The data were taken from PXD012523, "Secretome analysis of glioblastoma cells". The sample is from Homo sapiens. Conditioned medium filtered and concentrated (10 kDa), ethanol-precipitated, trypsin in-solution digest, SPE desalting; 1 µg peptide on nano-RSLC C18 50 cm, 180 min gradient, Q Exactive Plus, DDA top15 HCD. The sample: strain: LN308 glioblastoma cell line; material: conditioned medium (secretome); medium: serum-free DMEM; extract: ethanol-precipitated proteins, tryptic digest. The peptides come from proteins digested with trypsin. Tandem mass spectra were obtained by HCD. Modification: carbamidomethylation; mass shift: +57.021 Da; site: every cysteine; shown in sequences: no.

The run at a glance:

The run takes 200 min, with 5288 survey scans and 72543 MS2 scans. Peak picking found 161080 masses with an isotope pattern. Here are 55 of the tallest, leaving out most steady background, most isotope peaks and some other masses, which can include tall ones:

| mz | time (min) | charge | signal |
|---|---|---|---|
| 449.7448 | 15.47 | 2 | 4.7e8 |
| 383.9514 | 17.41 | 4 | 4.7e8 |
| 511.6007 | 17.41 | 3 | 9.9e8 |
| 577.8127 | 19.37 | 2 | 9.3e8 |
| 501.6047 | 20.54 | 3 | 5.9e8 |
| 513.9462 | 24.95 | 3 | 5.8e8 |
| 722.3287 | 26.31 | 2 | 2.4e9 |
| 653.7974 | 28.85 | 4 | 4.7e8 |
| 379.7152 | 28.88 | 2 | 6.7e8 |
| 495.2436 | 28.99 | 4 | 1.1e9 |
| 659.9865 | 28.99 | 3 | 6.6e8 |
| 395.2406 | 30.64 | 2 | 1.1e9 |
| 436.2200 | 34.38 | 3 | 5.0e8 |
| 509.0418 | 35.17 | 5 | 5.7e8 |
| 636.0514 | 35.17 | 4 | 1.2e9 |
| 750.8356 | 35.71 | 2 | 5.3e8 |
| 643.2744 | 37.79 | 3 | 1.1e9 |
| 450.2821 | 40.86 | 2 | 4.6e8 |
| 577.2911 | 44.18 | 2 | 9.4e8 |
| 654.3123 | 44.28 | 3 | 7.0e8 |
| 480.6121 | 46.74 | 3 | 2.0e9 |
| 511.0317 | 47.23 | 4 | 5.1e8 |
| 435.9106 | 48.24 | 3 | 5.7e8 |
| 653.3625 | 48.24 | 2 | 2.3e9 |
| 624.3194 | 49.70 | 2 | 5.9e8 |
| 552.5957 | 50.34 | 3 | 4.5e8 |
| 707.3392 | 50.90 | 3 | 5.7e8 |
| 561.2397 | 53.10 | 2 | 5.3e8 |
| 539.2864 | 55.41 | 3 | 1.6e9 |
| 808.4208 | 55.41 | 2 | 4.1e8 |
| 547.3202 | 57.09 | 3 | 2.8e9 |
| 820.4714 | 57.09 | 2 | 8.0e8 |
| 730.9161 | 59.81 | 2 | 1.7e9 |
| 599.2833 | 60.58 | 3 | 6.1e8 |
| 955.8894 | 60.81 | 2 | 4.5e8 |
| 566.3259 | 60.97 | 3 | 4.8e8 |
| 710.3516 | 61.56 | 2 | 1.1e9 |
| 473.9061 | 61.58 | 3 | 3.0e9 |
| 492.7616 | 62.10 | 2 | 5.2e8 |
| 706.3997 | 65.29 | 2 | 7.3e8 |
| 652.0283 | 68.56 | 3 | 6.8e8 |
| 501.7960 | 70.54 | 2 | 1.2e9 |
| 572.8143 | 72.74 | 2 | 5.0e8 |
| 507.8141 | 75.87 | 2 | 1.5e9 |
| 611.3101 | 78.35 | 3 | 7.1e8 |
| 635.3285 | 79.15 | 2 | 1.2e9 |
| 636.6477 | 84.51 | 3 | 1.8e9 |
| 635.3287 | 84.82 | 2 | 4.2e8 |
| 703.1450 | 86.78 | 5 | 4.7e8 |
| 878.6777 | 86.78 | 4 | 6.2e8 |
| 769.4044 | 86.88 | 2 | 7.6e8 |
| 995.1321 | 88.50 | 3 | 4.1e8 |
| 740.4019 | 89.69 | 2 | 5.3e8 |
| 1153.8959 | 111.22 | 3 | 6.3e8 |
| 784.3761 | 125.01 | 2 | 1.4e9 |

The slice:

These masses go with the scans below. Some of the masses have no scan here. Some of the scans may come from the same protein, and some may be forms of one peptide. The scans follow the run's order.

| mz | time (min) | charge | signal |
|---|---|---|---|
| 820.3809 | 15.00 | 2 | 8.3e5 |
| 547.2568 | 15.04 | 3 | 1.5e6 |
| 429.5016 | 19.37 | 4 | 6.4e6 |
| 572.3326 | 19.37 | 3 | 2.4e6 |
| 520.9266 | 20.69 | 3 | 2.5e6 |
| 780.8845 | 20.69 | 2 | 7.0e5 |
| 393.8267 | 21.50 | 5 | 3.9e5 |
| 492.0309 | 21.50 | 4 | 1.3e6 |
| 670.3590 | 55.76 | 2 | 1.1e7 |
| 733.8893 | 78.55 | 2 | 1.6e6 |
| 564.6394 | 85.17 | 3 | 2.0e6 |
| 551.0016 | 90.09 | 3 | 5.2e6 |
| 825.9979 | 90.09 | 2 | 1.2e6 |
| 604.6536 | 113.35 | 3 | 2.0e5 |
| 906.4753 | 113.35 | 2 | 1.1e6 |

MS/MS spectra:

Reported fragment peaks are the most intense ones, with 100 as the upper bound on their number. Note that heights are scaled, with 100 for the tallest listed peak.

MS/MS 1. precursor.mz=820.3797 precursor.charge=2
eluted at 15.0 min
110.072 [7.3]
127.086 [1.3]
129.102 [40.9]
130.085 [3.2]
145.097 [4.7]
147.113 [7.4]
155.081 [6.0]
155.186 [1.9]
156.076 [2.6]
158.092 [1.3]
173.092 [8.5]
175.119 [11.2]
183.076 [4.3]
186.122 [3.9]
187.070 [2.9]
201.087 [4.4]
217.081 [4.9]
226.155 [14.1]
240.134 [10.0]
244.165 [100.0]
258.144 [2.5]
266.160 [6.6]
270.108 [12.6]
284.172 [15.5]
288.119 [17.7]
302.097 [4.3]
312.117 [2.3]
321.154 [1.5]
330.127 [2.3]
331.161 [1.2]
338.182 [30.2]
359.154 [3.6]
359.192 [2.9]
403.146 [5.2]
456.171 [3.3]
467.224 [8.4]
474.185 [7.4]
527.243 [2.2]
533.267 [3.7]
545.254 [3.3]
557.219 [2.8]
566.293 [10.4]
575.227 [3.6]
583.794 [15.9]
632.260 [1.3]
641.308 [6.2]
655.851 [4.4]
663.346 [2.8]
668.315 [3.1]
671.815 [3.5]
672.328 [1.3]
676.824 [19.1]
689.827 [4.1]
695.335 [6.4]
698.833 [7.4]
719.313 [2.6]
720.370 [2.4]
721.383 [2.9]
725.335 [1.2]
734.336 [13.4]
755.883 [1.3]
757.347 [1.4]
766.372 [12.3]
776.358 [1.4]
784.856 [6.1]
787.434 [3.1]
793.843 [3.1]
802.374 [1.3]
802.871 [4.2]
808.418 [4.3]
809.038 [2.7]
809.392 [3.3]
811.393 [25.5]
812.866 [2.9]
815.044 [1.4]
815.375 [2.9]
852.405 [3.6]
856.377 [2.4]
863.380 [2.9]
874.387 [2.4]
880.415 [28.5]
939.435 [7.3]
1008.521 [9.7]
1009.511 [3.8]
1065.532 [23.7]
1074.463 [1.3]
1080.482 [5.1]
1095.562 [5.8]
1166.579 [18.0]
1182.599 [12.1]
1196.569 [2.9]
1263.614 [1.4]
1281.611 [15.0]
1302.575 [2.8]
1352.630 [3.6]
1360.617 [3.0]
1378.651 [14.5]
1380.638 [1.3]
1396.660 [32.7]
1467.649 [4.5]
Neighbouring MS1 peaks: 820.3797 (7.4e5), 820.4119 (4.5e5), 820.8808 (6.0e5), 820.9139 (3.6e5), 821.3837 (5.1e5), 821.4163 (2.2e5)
Assigned peaks:
338.182: y2
880.415: y7
1065.532: y9
676.824: y12^2
1166.579: y10
288.119: b3
583.794: y10^2
1281.611: y11
734.336: y13^2
270.108: b3-18
766.372: y6
175.119: y1
566.293: y4
1008.521: y8
173.092: b2
467.224: y3
474.185: b5
695.335: y5
641.308: y11^2
784.856: y14^2
155.081: b2-18
403.146: int(TDAD)
217.081: int(TD)
145.097: a2
1467.649: y13
201.087: int(AE)
302.097: int(DAD)
183.076: int(AE-18)
186.122: int(GK)
533.267: y9^2
575.227: b6
359.154: b4
1352.630: y12
456.171: b5-18
668.315: y12-17^2
863.380: y7-17
187.070: int(DA)
1302.575: b13
557.219: b6-18
856.377: b9-18
874.387: b9
321.154: y2-17
776.358: y14-17^2
158.092: y1-17
632.260: b7
1074.463: b11
331.161: a4
725.335: y13-18^2
Suggested sequence: ATDADTGKNAEVEYR
Conf.: almost certain, 99%
Source protein: Cadherin-10 (CDH10, Q9Y6N8)

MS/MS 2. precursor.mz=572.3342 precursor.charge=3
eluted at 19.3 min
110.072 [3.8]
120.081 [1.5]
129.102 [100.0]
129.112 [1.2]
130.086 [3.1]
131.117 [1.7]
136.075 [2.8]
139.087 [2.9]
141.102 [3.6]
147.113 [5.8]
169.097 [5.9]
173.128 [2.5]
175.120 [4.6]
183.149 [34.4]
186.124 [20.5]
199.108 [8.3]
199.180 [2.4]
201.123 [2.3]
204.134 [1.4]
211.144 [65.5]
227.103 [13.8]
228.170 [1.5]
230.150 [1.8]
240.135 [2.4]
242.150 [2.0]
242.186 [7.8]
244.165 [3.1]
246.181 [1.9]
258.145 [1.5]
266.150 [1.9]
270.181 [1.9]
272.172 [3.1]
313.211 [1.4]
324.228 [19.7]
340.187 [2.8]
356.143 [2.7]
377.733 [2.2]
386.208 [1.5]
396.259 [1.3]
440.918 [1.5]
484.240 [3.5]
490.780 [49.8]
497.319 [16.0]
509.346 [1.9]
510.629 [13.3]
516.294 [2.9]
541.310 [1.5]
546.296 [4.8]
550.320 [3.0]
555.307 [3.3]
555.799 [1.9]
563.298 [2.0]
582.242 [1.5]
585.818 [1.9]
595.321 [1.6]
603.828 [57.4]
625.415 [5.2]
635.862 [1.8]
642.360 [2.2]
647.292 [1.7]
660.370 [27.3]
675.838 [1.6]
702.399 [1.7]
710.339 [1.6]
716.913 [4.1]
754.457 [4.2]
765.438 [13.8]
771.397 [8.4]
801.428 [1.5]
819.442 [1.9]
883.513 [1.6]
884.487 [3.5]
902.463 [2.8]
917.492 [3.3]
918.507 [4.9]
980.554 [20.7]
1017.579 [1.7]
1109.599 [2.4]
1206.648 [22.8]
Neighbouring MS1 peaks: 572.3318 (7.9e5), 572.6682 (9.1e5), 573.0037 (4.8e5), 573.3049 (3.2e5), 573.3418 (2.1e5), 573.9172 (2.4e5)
Assigned peaks:
211.144: int(PL)
603.828: y10^2
490.780: y8^2
183.149: int(PL-28)
660.370: y11^2
1206.648: y10
980.554: y8
186.124: b2
324.228: int(PLL)
497.319: y4
227.103: int(PE)
765.438: y13^2
510.629: y13^3
199.108: int(PE-28)
169.097: b2-17
625.415: y5
546.296: y9-18^2
175.120: y1
754.457: y6
716.913: y12^2
484.240: int(PEEK)
555.307: y9^2
272.172: y2
550.320: int(PLLPE)
340.187: int(LPE)
356.143: int(EPE)
1109.599: y9
240.135: int(EK-18)
377.733: y6^2
509.346: b5
266.150: b3-17
230.150: int(EK-28)
710.339: int(PEPEEK)
595.321: y10-17^2
258.145: int(EK)
582.242: int(PEPEE)
313.211: y5^2
396.259: b4
129.112: R immonium
Suggested sequence: GKPLLPEPEEKPKPR
Conf.: almost certain, 99%
Source protein: Calpastatin (CAST, P20810)

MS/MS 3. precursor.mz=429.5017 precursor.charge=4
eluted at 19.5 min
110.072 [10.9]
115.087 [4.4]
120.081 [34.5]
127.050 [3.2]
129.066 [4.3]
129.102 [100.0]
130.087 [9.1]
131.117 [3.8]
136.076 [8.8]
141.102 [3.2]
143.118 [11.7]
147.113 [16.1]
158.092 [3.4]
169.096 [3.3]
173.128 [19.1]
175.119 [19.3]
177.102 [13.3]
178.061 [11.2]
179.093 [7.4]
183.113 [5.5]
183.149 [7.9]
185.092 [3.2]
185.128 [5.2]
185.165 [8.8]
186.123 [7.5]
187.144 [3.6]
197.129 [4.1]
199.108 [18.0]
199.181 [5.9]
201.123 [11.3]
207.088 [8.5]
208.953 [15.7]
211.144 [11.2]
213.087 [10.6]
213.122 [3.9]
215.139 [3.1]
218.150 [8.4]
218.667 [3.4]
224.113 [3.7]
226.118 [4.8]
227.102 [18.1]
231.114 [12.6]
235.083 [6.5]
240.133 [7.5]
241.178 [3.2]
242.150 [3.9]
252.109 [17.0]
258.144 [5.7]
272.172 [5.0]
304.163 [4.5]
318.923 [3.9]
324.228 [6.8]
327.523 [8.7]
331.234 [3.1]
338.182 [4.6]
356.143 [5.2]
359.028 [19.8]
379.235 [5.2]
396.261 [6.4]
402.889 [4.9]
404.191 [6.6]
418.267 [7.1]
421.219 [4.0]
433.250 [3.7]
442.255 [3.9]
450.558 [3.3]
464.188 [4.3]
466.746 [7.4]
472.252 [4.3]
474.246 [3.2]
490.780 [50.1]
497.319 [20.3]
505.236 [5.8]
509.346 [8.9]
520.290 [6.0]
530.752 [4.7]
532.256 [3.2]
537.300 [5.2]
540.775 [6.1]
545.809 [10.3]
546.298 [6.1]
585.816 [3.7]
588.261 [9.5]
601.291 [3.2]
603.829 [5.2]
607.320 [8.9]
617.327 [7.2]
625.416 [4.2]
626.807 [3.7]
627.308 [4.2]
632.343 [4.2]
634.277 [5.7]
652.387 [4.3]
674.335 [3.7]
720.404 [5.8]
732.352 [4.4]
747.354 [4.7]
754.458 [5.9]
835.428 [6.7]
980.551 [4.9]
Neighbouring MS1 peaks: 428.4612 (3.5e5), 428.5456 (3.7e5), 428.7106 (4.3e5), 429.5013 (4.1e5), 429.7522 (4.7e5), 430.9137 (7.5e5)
The same neutral mass as scan 2, in a different charge state and at about the same time. The peaks in common include that scan's y1, y2, y4, y5, y6, y8, y8^2 and y10^2.
Assigned peaks:
490.780: y8^2
497.319: y4
175.119: y1
509.346: b5
327.523: y8^3
186.123: b2
324.228: int(PLL)
396.261: b4
546.298: y9-18^2
754.458: y6
379.235: b4-17
603.829: y10^2
356.143: int(EPE)
272.172: y2
402.889: y10^3
980.551: y8
625.416: y5
442.255: y7^2
433.250: y7-18^2
158.092: y1-17
169.096: b2-17
Suggested sequence: GKPLLPEPEEKPKPR
Conf.: almost certain, 99%
Source protein: Calpastatin (CAST, P20810)

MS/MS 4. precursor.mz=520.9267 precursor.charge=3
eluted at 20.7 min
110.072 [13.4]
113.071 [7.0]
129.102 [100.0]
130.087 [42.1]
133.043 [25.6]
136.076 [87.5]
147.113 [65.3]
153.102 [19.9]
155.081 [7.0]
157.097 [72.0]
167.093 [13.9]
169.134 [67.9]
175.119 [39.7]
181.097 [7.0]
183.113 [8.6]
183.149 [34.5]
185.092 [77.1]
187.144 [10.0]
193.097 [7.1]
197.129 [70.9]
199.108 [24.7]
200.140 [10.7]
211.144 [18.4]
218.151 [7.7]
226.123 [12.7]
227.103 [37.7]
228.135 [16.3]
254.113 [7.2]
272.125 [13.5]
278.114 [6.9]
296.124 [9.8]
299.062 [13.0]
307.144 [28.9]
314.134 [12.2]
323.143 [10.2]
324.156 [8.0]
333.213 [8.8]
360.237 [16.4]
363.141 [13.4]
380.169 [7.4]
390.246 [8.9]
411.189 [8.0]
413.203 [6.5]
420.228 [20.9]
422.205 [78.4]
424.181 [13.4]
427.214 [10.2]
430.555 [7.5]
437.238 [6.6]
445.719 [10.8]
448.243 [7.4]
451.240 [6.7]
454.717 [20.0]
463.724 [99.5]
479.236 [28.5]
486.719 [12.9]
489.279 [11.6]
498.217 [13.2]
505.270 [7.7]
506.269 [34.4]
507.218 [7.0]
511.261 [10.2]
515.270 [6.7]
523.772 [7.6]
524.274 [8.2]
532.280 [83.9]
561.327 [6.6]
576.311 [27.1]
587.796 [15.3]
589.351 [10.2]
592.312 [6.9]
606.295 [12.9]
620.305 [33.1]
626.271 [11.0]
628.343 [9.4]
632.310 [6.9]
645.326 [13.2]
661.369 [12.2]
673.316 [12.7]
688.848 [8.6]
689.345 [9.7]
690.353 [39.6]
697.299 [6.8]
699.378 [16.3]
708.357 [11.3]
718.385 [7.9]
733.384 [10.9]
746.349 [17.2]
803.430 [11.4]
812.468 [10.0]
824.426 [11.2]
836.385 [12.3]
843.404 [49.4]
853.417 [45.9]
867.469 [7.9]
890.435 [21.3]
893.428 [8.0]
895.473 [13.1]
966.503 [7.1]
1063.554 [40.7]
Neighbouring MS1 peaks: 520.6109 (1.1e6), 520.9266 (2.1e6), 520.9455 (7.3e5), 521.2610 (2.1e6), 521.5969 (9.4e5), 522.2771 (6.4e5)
Assigned peaks:
136.076: Y immonium
532.280: y9^2
185.092: b2
157.097: a2
853.417: y7
1063.554: y9
175.119: y1
690.353: y6
576.311: y5
360.237: y3
587.796: y10-18^2
272.125: b3
498.217: b5
645.326: y11^2
836.385: y7-17
314.134: int(SPE)
489.279: y4
708.357: b7
427.214: y7^2
296.124: int(SPE-18)
689.345: y12^2 M+1
688.848: y12^2
524.274: y9-17^2 M+1
411.189: int(PSPE)
324.156: int(PEP)
523.772: y9-17^2
430.555: y11^3
254.113: b3-18
966.503: y8
437.238: int(PEPI)
Suggested sequence: SPSPEPIYNSEGKR
Conf.: almost certain, 99%
Source protein: Splicing factor 1 (SF1, Q15637)

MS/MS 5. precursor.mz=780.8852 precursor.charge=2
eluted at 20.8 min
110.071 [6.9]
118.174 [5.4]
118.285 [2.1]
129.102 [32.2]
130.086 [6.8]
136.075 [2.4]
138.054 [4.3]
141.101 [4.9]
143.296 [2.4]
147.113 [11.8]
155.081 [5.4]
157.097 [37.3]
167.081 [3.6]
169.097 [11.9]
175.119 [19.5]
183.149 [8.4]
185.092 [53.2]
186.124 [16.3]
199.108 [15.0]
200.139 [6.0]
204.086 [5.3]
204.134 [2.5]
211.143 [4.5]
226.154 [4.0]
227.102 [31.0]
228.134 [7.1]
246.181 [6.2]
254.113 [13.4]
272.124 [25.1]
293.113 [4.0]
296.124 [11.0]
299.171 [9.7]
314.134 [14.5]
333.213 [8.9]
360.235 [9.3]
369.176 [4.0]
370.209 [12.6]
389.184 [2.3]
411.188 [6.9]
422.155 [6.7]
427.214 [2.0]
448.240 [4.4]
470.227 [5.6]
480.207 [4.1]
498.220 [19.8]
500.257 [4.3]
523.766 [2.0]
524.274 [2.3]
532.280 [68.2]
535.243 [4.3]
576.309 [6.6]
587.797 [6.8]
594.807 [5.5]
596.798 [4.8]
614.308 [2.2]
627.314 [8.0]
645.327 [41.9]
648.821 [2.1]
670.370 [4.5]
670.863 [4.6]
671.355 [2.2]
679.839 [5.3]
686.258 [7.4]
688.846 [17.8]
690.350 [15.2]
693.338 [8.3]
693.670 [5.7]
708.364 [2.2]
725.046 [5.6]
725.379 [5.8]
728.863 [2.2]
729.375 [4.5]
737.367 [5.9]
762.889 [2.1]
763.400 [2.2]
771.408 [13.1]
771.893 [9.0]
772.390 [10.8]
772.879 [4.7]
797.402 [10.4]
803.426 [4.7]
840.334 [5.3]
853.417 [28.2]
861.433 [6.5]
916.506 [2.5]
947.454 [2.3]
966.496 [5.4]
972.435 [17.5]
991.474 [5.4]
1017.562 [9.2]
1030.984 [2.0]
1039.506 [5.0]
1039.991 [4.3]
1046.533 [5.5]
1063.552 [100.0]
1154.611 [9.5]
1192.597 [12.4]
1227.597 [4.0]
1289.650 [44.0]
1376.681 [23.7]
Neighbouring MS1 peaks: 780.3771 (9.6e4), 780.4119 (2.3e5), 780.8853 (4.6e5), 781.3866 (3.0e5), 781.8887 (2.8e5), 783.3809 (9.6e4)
Same neutral mass as scan 4, in a different charge state and at about the same time. Recurring here: scan 4's y6, y7, y7^2, y8, y9, y9^2, y11^2 and y12^2.
Assigned peaks:
1063.552: y9
532.280: y9^2
185.092: b2
1289.650: y11
645.327: y11^2
157.097: a2
227.102: int(PE)
853.417: y7
272.124: b3
1376.681: y12
498.220: b5
175.119: y1
688.846: y12^2
186.124: int(GK)
690.350: y6
199.108: int(PE-28)
314.134: int(SPE)
254.113: b3-18
1192.597: y10
296.124: int(SPE-18)
360.235: y3
183.149: int(PI-28)
411.188: int(PSPE)
587.797: y10-18^2
576.309: y5
737.367: y13^2
470.227: a5
1046.533: y9-17
966.496: y8
679.839: y12-18^2
596.798: y10^2
211.143: int(PI)
480.207: b5-18
369.176: b4
167.081: b2-18
136.075: Y immonium
708.364: b7
728.863: y13-17^2
523.766: y9-17^2
427.214: y7^2
Suggested sequence: SPSPEPIYNSEGKR
Conf.: almost certain, 99%
Source protein: Splicing factor 1 (SF1, Q15637)

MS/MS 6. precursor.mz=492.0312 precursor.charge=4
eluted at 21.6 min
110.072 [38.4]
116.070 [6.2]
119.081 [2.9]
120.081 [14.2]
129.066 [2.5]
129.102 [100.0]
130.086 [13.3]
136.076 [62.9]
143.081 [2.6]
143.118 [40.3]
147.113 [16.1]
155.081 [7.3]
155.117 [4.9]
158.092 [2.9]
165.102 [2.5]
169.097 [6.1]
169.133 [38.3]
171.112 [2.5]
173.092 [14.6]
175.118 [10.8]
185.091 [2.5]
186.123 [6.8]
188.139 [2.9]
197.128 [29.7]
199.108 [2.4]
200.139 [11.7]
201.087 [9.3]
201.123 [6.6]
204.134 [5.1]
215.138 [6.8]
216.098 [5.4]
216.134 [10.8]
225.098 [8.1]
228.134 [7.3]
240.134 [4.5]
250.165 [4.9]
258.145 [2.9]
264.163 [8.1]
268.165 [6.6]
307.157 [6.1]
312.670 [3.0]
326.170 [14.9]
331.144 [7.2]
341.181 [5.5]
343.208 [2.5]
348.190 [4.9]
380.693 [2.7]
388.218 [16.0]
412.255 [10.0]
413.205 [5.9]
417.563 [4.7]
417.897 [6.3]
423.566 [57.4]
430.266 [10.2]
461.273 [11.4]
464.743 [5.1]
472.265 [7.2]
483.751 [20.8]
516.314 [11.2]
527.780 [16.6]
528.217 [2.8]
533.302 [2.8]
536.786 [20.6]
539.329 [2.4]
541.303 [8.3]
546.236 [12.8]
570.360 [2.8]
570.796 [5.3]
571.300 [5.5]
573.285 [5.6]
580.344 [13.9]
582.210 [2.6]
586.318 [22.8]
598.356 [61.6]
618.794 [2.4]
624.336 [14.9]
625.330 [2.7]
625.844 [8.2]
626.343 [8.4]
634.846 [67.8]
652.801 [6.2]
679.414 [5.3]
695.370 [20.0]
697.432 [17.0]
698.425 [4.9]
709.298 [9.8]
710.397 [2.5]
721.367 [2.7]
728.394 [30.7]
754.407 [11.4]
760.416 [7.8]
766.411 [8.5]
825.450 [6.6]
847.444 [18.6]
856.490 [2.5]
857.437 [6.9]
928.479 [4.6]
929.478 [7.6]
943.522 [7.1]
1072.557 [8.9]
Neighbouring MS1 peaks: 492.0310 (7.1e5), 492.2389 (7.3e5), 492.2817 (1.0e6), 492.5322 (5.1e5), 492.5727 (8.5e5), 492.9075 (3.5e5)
Assigned peaks:
129.102: y1-18
634.846: y12^2
598.356: b6
423.566: y12^3
728.394: y7
586.318: y11^2
536.786: y10^2
527.780: y10-18^2
147.113: y1
388.218: y4
326.170: int(PVE)
580.344: b6-18
130.086: y1-17
516.314: y5
216.134: b2
430.266: b4
412.255: b4-18
1072.557: y10
626.343: y12-18^2 M+1
625.844: y12-18^2
264.163: b5^2
472.265: y9^2
943.522: y9
186.123: y2-18
268.165: int(PAV)
413.205: int(PVES)
341.181: int(KPD)
679.414: b7-18
204.134: y2
188.139: a2
570.360: a6
856.490: y8
199.108: b2-17
Suggested sequence: KSLTPAVPVESKPDKPSGK
Conf.: almost certain, 99%
Source protein: Calpastatin (CAST, P20810)

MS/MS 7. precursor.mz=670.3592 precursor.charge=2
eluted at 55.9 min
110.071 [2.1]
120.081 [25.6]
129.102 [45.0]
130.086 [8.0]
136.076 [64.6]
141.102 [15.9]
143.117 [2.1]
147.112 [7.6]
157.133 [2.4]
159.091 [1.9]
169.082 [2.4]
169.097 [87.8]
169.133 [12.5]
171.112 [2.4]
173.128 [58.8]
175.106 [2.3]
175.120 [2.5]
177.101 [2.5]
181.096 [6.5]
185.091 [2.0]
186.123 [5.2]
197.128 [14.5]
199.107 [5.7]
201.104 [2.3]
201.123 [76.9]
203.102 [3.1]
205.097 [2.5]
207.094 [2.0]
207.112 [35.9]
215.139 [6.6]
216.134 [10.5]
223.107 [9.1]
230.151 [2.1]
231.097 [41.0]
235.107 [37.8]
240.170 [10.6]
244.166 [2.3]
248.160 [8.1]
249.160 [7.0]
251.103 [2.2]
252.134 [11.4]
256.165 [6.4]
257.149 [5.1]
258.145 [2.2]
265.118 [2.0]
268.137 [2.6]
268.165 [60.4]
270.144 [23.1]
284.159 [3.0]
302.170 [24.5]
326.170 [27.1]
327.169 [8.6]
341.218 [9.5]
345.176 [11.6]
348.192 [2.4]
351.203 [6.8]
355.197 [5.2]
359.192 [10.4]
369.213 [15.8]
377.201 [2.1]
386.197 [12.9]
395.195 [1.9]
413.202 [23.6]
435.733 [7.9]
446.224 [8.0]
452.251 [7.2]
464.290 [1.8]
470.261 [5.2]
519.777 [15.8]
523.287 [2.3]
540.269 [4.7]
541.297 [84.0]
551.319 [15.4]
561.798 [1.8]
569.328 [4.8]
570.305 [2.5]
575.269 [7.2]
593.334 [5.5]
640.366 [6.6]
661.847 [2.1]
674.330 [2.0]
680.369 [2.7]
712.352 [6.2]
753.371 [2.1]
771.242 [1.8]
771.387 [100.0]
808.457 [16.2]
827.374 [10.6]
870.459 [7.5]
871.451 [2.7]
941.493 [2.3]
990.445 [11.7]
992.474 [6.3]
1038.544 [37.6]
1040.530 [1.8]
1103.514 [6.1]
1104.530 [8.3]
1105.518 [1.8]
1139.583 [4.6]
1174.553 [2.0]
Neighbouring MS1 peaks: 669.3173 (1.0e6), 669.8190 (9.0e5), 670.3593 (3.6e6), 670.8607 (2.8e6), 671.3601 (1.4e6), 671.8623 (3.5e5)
Assigned peaks:
771.387: y7
541.297: int(PVESK)
201.123: b2
268.165: int(PAV)
173.128: a2
231.097: y2
1038.544: y10
326.170: int(PVE)
302.170: b3
413.202: int(PVES)
270.144: int(TPA)
369.213: int(TPAV)
519.777: y10^2
551.319: b6-18
386.197: y7^2
345.176: int(ESK)
252.134: int(TPA-18)
359.192: y3
327.169: int(ESK-18)
446.224: y4
435.733: y8^2
870.459: y8
452.251: b5-18
575.269: y5
470.261: b5
569.328: b6
1139.583: y11
284.159: b3-18
570.305: y11^2
941.493: y9
661.847: precursor-17^2
753.371: y7-18
674.330: y6
Suggested sequence: SLTPAVPVESKPD
Conf.: almost certain, 99%
Source protein: Calpastatin (CAST, P20810)

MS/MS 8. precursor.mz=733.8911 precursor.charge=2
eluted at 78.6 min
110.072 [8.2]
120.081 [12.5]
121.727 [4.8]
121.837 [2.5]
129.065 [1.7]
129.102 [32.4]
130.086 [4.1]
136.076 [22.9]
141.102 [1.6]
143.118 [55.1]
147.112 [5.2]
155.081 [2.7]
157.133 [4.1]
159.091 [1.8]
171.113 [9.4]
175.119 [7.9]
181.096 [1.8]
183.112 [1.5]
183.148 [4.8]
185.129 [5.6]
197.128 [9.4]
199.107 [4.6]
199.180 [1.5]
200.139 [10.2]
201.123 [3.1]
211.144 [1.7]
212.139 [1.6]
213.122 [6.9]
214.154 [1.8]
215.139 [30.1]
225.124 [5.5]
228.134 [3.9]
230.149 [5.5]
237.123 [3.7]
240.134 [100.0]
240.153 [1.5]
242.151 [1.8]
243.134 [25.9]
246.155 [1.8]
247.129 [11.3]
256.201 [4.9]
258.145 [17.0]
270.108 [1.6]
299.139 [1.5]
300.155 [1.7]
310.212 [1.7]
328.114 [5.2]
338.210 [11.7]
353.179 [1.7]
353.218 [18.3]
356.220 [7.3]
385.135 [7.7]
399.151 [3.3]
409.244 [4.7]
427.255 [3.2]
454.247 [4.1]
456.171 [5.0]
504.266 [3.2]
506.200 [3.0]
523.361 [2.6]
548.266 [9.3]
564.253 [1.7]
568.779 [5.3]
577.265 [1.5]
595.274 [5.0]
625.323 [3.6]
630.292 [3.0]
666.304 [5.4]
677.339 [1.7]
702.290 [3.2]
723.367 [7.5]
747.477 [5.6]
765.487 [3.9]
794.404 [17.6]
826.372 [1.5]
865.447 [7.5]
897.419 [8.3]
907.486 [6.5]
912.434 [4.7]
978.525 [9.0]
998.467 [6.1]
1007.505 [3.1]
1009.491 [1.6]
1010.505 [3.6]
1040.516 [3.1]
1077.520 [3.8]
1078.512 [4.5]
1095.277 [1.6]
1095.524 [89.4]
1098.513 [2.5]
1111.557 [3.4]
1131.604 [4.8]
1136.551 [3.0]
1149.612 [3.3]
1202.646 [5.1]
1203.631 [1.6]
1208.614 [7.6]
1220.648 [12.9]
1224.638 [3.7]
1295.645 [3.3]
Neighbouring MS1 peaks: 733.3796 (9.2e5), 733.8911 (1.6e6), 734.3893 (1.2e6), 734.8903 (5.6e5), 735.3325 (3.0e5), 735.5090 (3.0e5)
Assigned peaks:
215.139: a2
243.134: b2
1220.648: b12
338.210: b3-18
247.129: y2
356.220: b3
747.477: b7-18
225.124: b2-18
1202.646: b12-18
1131.604: b11-18
409.244: b4-18
912.434: y9
765.487: b7
1224.638: y12
1111.557: y11
1149.612: b11
702.290: y7
427.255: b4
1040.516: y10
300.155: y3-18
1203.631: b12-17
Suggested sequence: ELLAKPIGPDDAID
Conf.: almost certain, 99%
Source protein: a variant or close relative of Calpastatin (CAST, P20810)

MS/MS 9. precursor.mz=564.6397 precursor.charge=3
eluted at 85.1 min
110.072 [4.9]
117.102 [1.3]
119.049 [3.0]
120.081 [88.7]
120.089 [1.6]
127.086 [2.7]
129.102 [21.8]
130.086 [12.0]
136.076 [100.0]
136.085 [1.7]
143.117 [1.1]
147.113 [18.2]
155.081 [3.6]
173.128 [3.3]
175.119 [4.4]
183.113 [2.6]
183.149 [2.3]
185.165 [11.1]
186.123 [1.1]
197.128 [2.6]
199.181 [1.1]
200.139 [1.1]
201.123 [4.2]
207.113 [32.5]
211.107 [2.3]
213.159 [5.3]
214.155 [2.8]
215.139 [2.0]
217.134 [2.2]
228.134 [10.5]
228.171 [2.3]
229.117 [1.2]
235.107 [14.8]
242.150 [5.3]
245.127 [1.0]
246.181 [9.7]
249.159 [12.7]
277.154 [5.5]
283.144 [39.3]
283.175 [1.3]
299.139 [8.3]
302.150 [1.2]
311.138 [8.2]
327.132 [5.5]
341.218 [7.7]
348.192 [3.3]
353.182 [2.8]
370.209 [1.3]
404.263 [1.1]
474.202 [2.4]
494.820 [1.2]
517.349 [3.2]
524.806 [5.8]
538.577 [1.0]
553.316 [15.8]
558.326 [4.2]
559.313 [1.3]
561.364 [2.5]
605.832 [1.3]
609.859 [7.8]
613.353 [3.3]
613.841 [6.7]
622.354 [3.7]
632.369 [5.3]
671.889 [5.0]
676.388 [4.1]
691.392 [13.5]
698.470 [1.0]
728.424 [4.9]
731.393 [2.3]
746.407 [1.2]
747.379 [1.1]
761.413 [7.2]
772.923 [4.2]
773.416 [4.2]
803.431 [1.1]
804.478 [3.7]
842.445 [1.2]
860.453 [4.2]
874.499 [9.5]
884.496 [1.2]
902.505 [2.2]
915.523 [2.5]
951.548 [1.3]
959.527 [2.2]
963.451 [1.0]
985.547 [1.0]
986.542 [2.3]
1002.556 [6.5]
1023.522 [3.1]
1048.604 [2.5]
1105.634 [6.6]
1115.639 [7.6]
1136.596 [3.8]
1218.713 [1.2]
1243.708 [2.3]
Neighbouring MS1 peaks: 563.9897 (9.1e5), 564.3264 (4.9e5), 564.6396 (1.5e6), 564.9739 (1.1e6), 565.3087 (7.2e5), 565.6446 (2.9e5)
Assigned peaks:
136.076: Y immonium
120.081: F immonium
283.144: a2
129.102: y1-18
147.113: y1
553.316: y10^2
691.392: y12^2
249.159: int(YL-28)
130.086: y1-17
185.165: int(IV-28)
246.181: y2
299.139: int(YY-28)
311.138: b2
609.859: y11^2
1105.634: y10
524.806: y9^2
327.132: int(YY)
277.154: int(YL)
213.159: int(IV)
773.416: b13^2
772.923: y13^2
676.388: y6
804.478: y7
155.081: int(GP)
127.086: int(GP-28)
197.128: int(TI-18)
561.364: y5
1048.604: y9
474.202: b3
228.171: y2-18
217.134: int(PF-28)
215.139: int(TI)
951.548: y8
1218.713: y11
302.150: int(GPF)
245.127: int(PF)
Suggested sequence: FYYLGPFKDTTIVK
Conf.: almost certain, 99%
Source protein: Cadherin-10 (CDH10, Q9Y6N8)

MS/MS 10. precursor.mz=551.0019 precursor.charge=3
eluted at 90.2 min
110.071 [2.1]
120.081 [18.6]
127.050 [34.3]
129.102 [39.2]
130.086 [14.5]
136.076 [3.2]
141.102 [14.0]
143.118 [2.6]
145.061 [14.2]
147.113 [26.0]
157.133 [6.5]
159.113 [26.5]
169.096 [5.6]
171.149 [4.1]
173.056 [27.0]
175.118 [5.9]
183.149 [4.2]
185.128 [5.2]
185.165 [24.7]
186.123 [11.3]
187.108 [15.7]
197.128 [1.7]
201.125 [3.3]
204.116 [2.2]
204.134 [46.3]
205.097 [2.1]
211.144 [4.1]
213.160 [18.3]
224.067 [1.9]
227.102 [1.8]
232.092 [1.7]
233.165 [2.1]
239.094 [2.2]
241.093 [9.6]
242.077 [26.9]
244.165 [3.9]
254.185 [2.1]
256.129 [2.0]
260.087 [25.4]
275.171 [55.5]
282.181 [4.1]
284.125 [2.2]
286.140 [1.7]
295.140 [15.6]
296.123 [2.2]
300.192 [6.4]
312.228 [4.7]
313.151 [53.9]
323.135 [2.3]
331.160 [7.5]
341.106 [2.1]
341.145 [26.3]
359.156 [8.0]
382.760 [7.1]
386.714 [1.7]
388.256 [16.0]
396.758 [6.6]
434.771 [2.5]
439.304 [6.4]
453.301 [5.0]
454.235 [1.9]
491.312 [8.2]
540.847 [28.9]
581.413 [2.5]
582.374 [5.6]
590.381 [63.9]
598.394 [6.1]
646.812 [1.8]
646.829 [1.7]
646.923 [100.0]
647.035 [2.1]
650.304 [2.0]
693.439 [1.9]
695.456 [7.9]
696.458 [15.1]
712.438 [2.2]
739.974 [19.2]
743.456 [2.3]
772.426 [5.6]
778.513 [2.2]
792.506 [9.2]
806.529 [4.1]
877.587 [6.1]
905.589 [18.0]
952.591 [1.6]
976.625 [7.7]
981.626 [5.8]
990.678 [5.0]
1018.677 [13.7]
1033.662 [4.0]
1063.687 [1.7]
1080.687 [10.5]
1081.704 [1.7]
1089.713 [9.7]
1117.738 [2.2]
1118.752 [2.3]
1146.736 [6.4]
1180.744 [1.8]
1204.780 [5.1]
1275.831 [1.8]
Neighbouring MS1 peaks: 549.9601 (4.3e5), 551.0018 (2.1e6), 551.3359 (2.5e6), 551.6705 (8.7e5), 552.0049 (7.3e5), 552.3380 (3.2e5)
Assigned peaks:
646.923: y12^2
590.381: y11^2
275.171: y3
204.134: y2
129.102: y1-18
540.847: y10^2
173.056: b2
242.077: b3-18
341.145: b4-18
147.113: y1
260.087: b3
185.165: int(VI-28)
739.974: y14^2
213.160: int(VI)
388.256: y4
187.108: y2-17
696.458: y13^2
130.086: y1-17
145.061: a2
186.123: y2-18
1080.687: y10
491.312: y9^2
359.156: b4
331.160: a4
157.133: int(IA-28)
300.192: int(SVI)
598.394: y6
981.626: y9
185.128: int(IA)
312.228: int(VIV)
183.149: int(PL-28)
211.144: int(PL)
282.181: int(SVI-18)
434.771: y8^2
712.438: y7
232.092: a3
Suggested sequence: GDSVIVVLRNPLIAGK
Conf.: almost certain, 99%
Source protein: Small nuclear ribonucleoprotein Sm D2 (SNRPD2, P62316)

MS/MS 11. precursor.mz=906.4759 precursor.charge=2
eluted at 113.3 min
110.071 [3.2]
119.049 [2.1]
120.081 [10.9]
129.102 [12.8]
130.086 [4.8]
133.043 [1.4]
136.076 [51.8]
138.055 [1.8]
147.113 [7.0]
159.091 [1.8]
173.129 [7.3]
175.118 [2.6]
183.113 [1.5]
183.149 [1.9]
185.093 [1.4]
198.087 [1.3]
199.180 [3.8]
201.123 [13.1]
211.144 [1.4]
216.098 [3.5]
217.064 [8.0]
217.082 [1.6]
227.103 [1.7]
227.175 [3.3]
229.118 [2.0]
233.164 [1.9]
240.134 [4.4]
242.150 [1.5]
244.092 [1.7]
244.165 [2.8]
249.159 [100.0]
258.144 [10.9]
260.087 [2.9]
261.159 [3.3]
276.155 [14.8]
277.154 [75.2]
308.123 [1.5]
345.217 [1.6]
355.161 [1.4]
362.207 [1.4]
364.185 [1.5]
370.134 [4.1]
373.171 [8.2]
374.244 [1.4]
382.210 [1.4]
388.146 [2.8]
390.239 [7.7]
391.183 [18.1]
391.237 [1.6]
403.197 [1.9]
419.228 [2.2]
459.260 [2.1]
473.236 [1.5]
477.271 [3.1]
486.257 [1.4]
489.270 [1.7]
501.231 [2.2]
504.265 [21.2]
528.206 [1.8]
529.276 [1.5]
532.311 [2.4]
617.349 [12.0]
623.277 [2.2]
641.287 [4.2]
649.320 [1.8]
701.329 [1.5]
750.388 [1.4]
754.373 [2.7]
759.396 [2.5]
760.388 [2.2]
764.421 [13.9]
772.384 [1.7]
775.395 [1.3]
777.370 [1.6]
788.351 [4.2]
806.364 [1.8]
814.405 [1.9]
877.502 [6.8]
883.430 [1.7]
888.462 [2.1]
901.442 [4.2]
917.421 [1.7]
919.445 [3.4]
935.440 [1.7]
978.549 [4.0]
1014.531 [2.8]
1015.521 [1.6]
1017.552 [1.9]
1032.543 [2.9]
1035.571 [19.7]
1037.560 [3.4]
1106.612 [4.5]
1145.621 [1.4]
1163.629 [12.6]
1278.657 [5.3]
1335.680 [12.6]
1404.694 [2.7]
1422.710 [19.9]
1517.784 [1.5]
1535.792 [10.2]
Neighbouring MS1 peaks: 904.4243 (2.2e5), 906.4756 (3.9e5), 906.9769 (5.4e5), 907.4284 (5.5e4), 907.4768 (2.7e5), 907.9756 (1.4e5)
Assigned peaks:
249.159: a2
277.154: b2
136.076: Y immonium
504.265: y4
1422.710: y14
1035.571: y9
391.183: y3
276.155: y2
764.421: y6
201.123: int(LS)
129.102: y1-18
1163.629: y11
1335.680: y13
617.349: y5
120.081: F immonium
258.144: y2-18
1535.792: y15
373.171: y3-18
390.239: b3
173.129: int(LS-28)
147.113: y1
877.502: y7
1278.657: y12
130.086: y1-17
1106.612: y10
978.549: y8
199.180: int(IL-28)
227.175: int(IL)
261.159: int(LF)
477.271: b4
260.087: int(SGD)
1404.694: y14-18
759.396: y15-18^2
419.228: int(GTLF)
459.260: b4-18
229.118: int(ID)
233.164: int(LF-28)
1017.552: y9-18
649.320: b6
489.270: int(FIID)
935.440: b10
244.092: int(DGA)
777.370: b8
1517.784: y15-18
183.113: int(LS-18)
362.207: int(TLF)
486.257: y4-18
374.244: int(LFI)
1145.621: y11-18
Suggested sequence: YILSGDGAGTLFIIDEK
Conf.: almost certain, 99%
Source protein: Cadherin-10 (CDH10, Q9Y6N8)

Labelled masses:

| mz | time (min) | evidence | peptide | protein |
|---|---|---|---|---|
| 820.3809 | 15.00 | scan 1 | ATDADTGKNAEVEYR | CDH10 |
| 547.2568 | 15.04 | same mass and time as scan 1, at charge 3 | ATDADTGKNAEVEYR | CDH10 |
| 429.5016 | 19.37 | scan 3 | GKPLLPEPEEKPKPR | CAST |
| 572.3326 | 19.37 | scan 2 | GKPLLPEPEEKPKPR | CAST |
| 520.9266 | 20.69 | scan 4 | SPSPEPIYNSEGKR | SF1 |
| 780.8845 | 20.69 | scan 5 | SPSPEPIYNSEGKR | SF1 |
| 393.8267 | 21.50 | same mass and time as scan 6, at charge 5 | KSLTPAVPVESKPDKPSGK | CAST |
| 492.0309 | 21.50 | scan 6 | KSLTPAVPVESKPDKPSGK | CAST |
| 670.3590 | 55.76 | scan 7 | SLTPAVPVESKPD | CAST |
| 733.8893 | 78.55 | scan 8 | ELLAKPIGPDDAID | a variant or close relative of CAST |
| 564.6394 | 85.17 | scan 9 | FYYLGPFKDTTIVK | CDH10 |
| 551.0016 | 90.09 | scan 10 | GDSVIVVLRNPLIAGK | SNRPD2 |
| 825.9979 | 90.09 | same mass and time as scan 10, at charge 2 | GDSVIVVLRNPLIAGK | SNRPD2 |
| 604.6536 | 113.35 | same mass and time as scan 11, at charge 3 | YILSGDGAGTLFIIDEK | CDH10 |
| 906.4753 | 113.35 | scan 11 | YILSGDGAGTLFIIDEK | CDH10 |

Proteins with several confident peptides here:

- Scans 1, 9 and 11: 3 peptides of Cadherin-10 (CDH10, Q9Y6N8). These scans cover residues 91-107, 293-307 and 359-372 of its 788 residues.
- Scans 2, 3, 6, 7 and 8: 4 peptides of Calpastatin (CAST, P20810) or of its close relatives.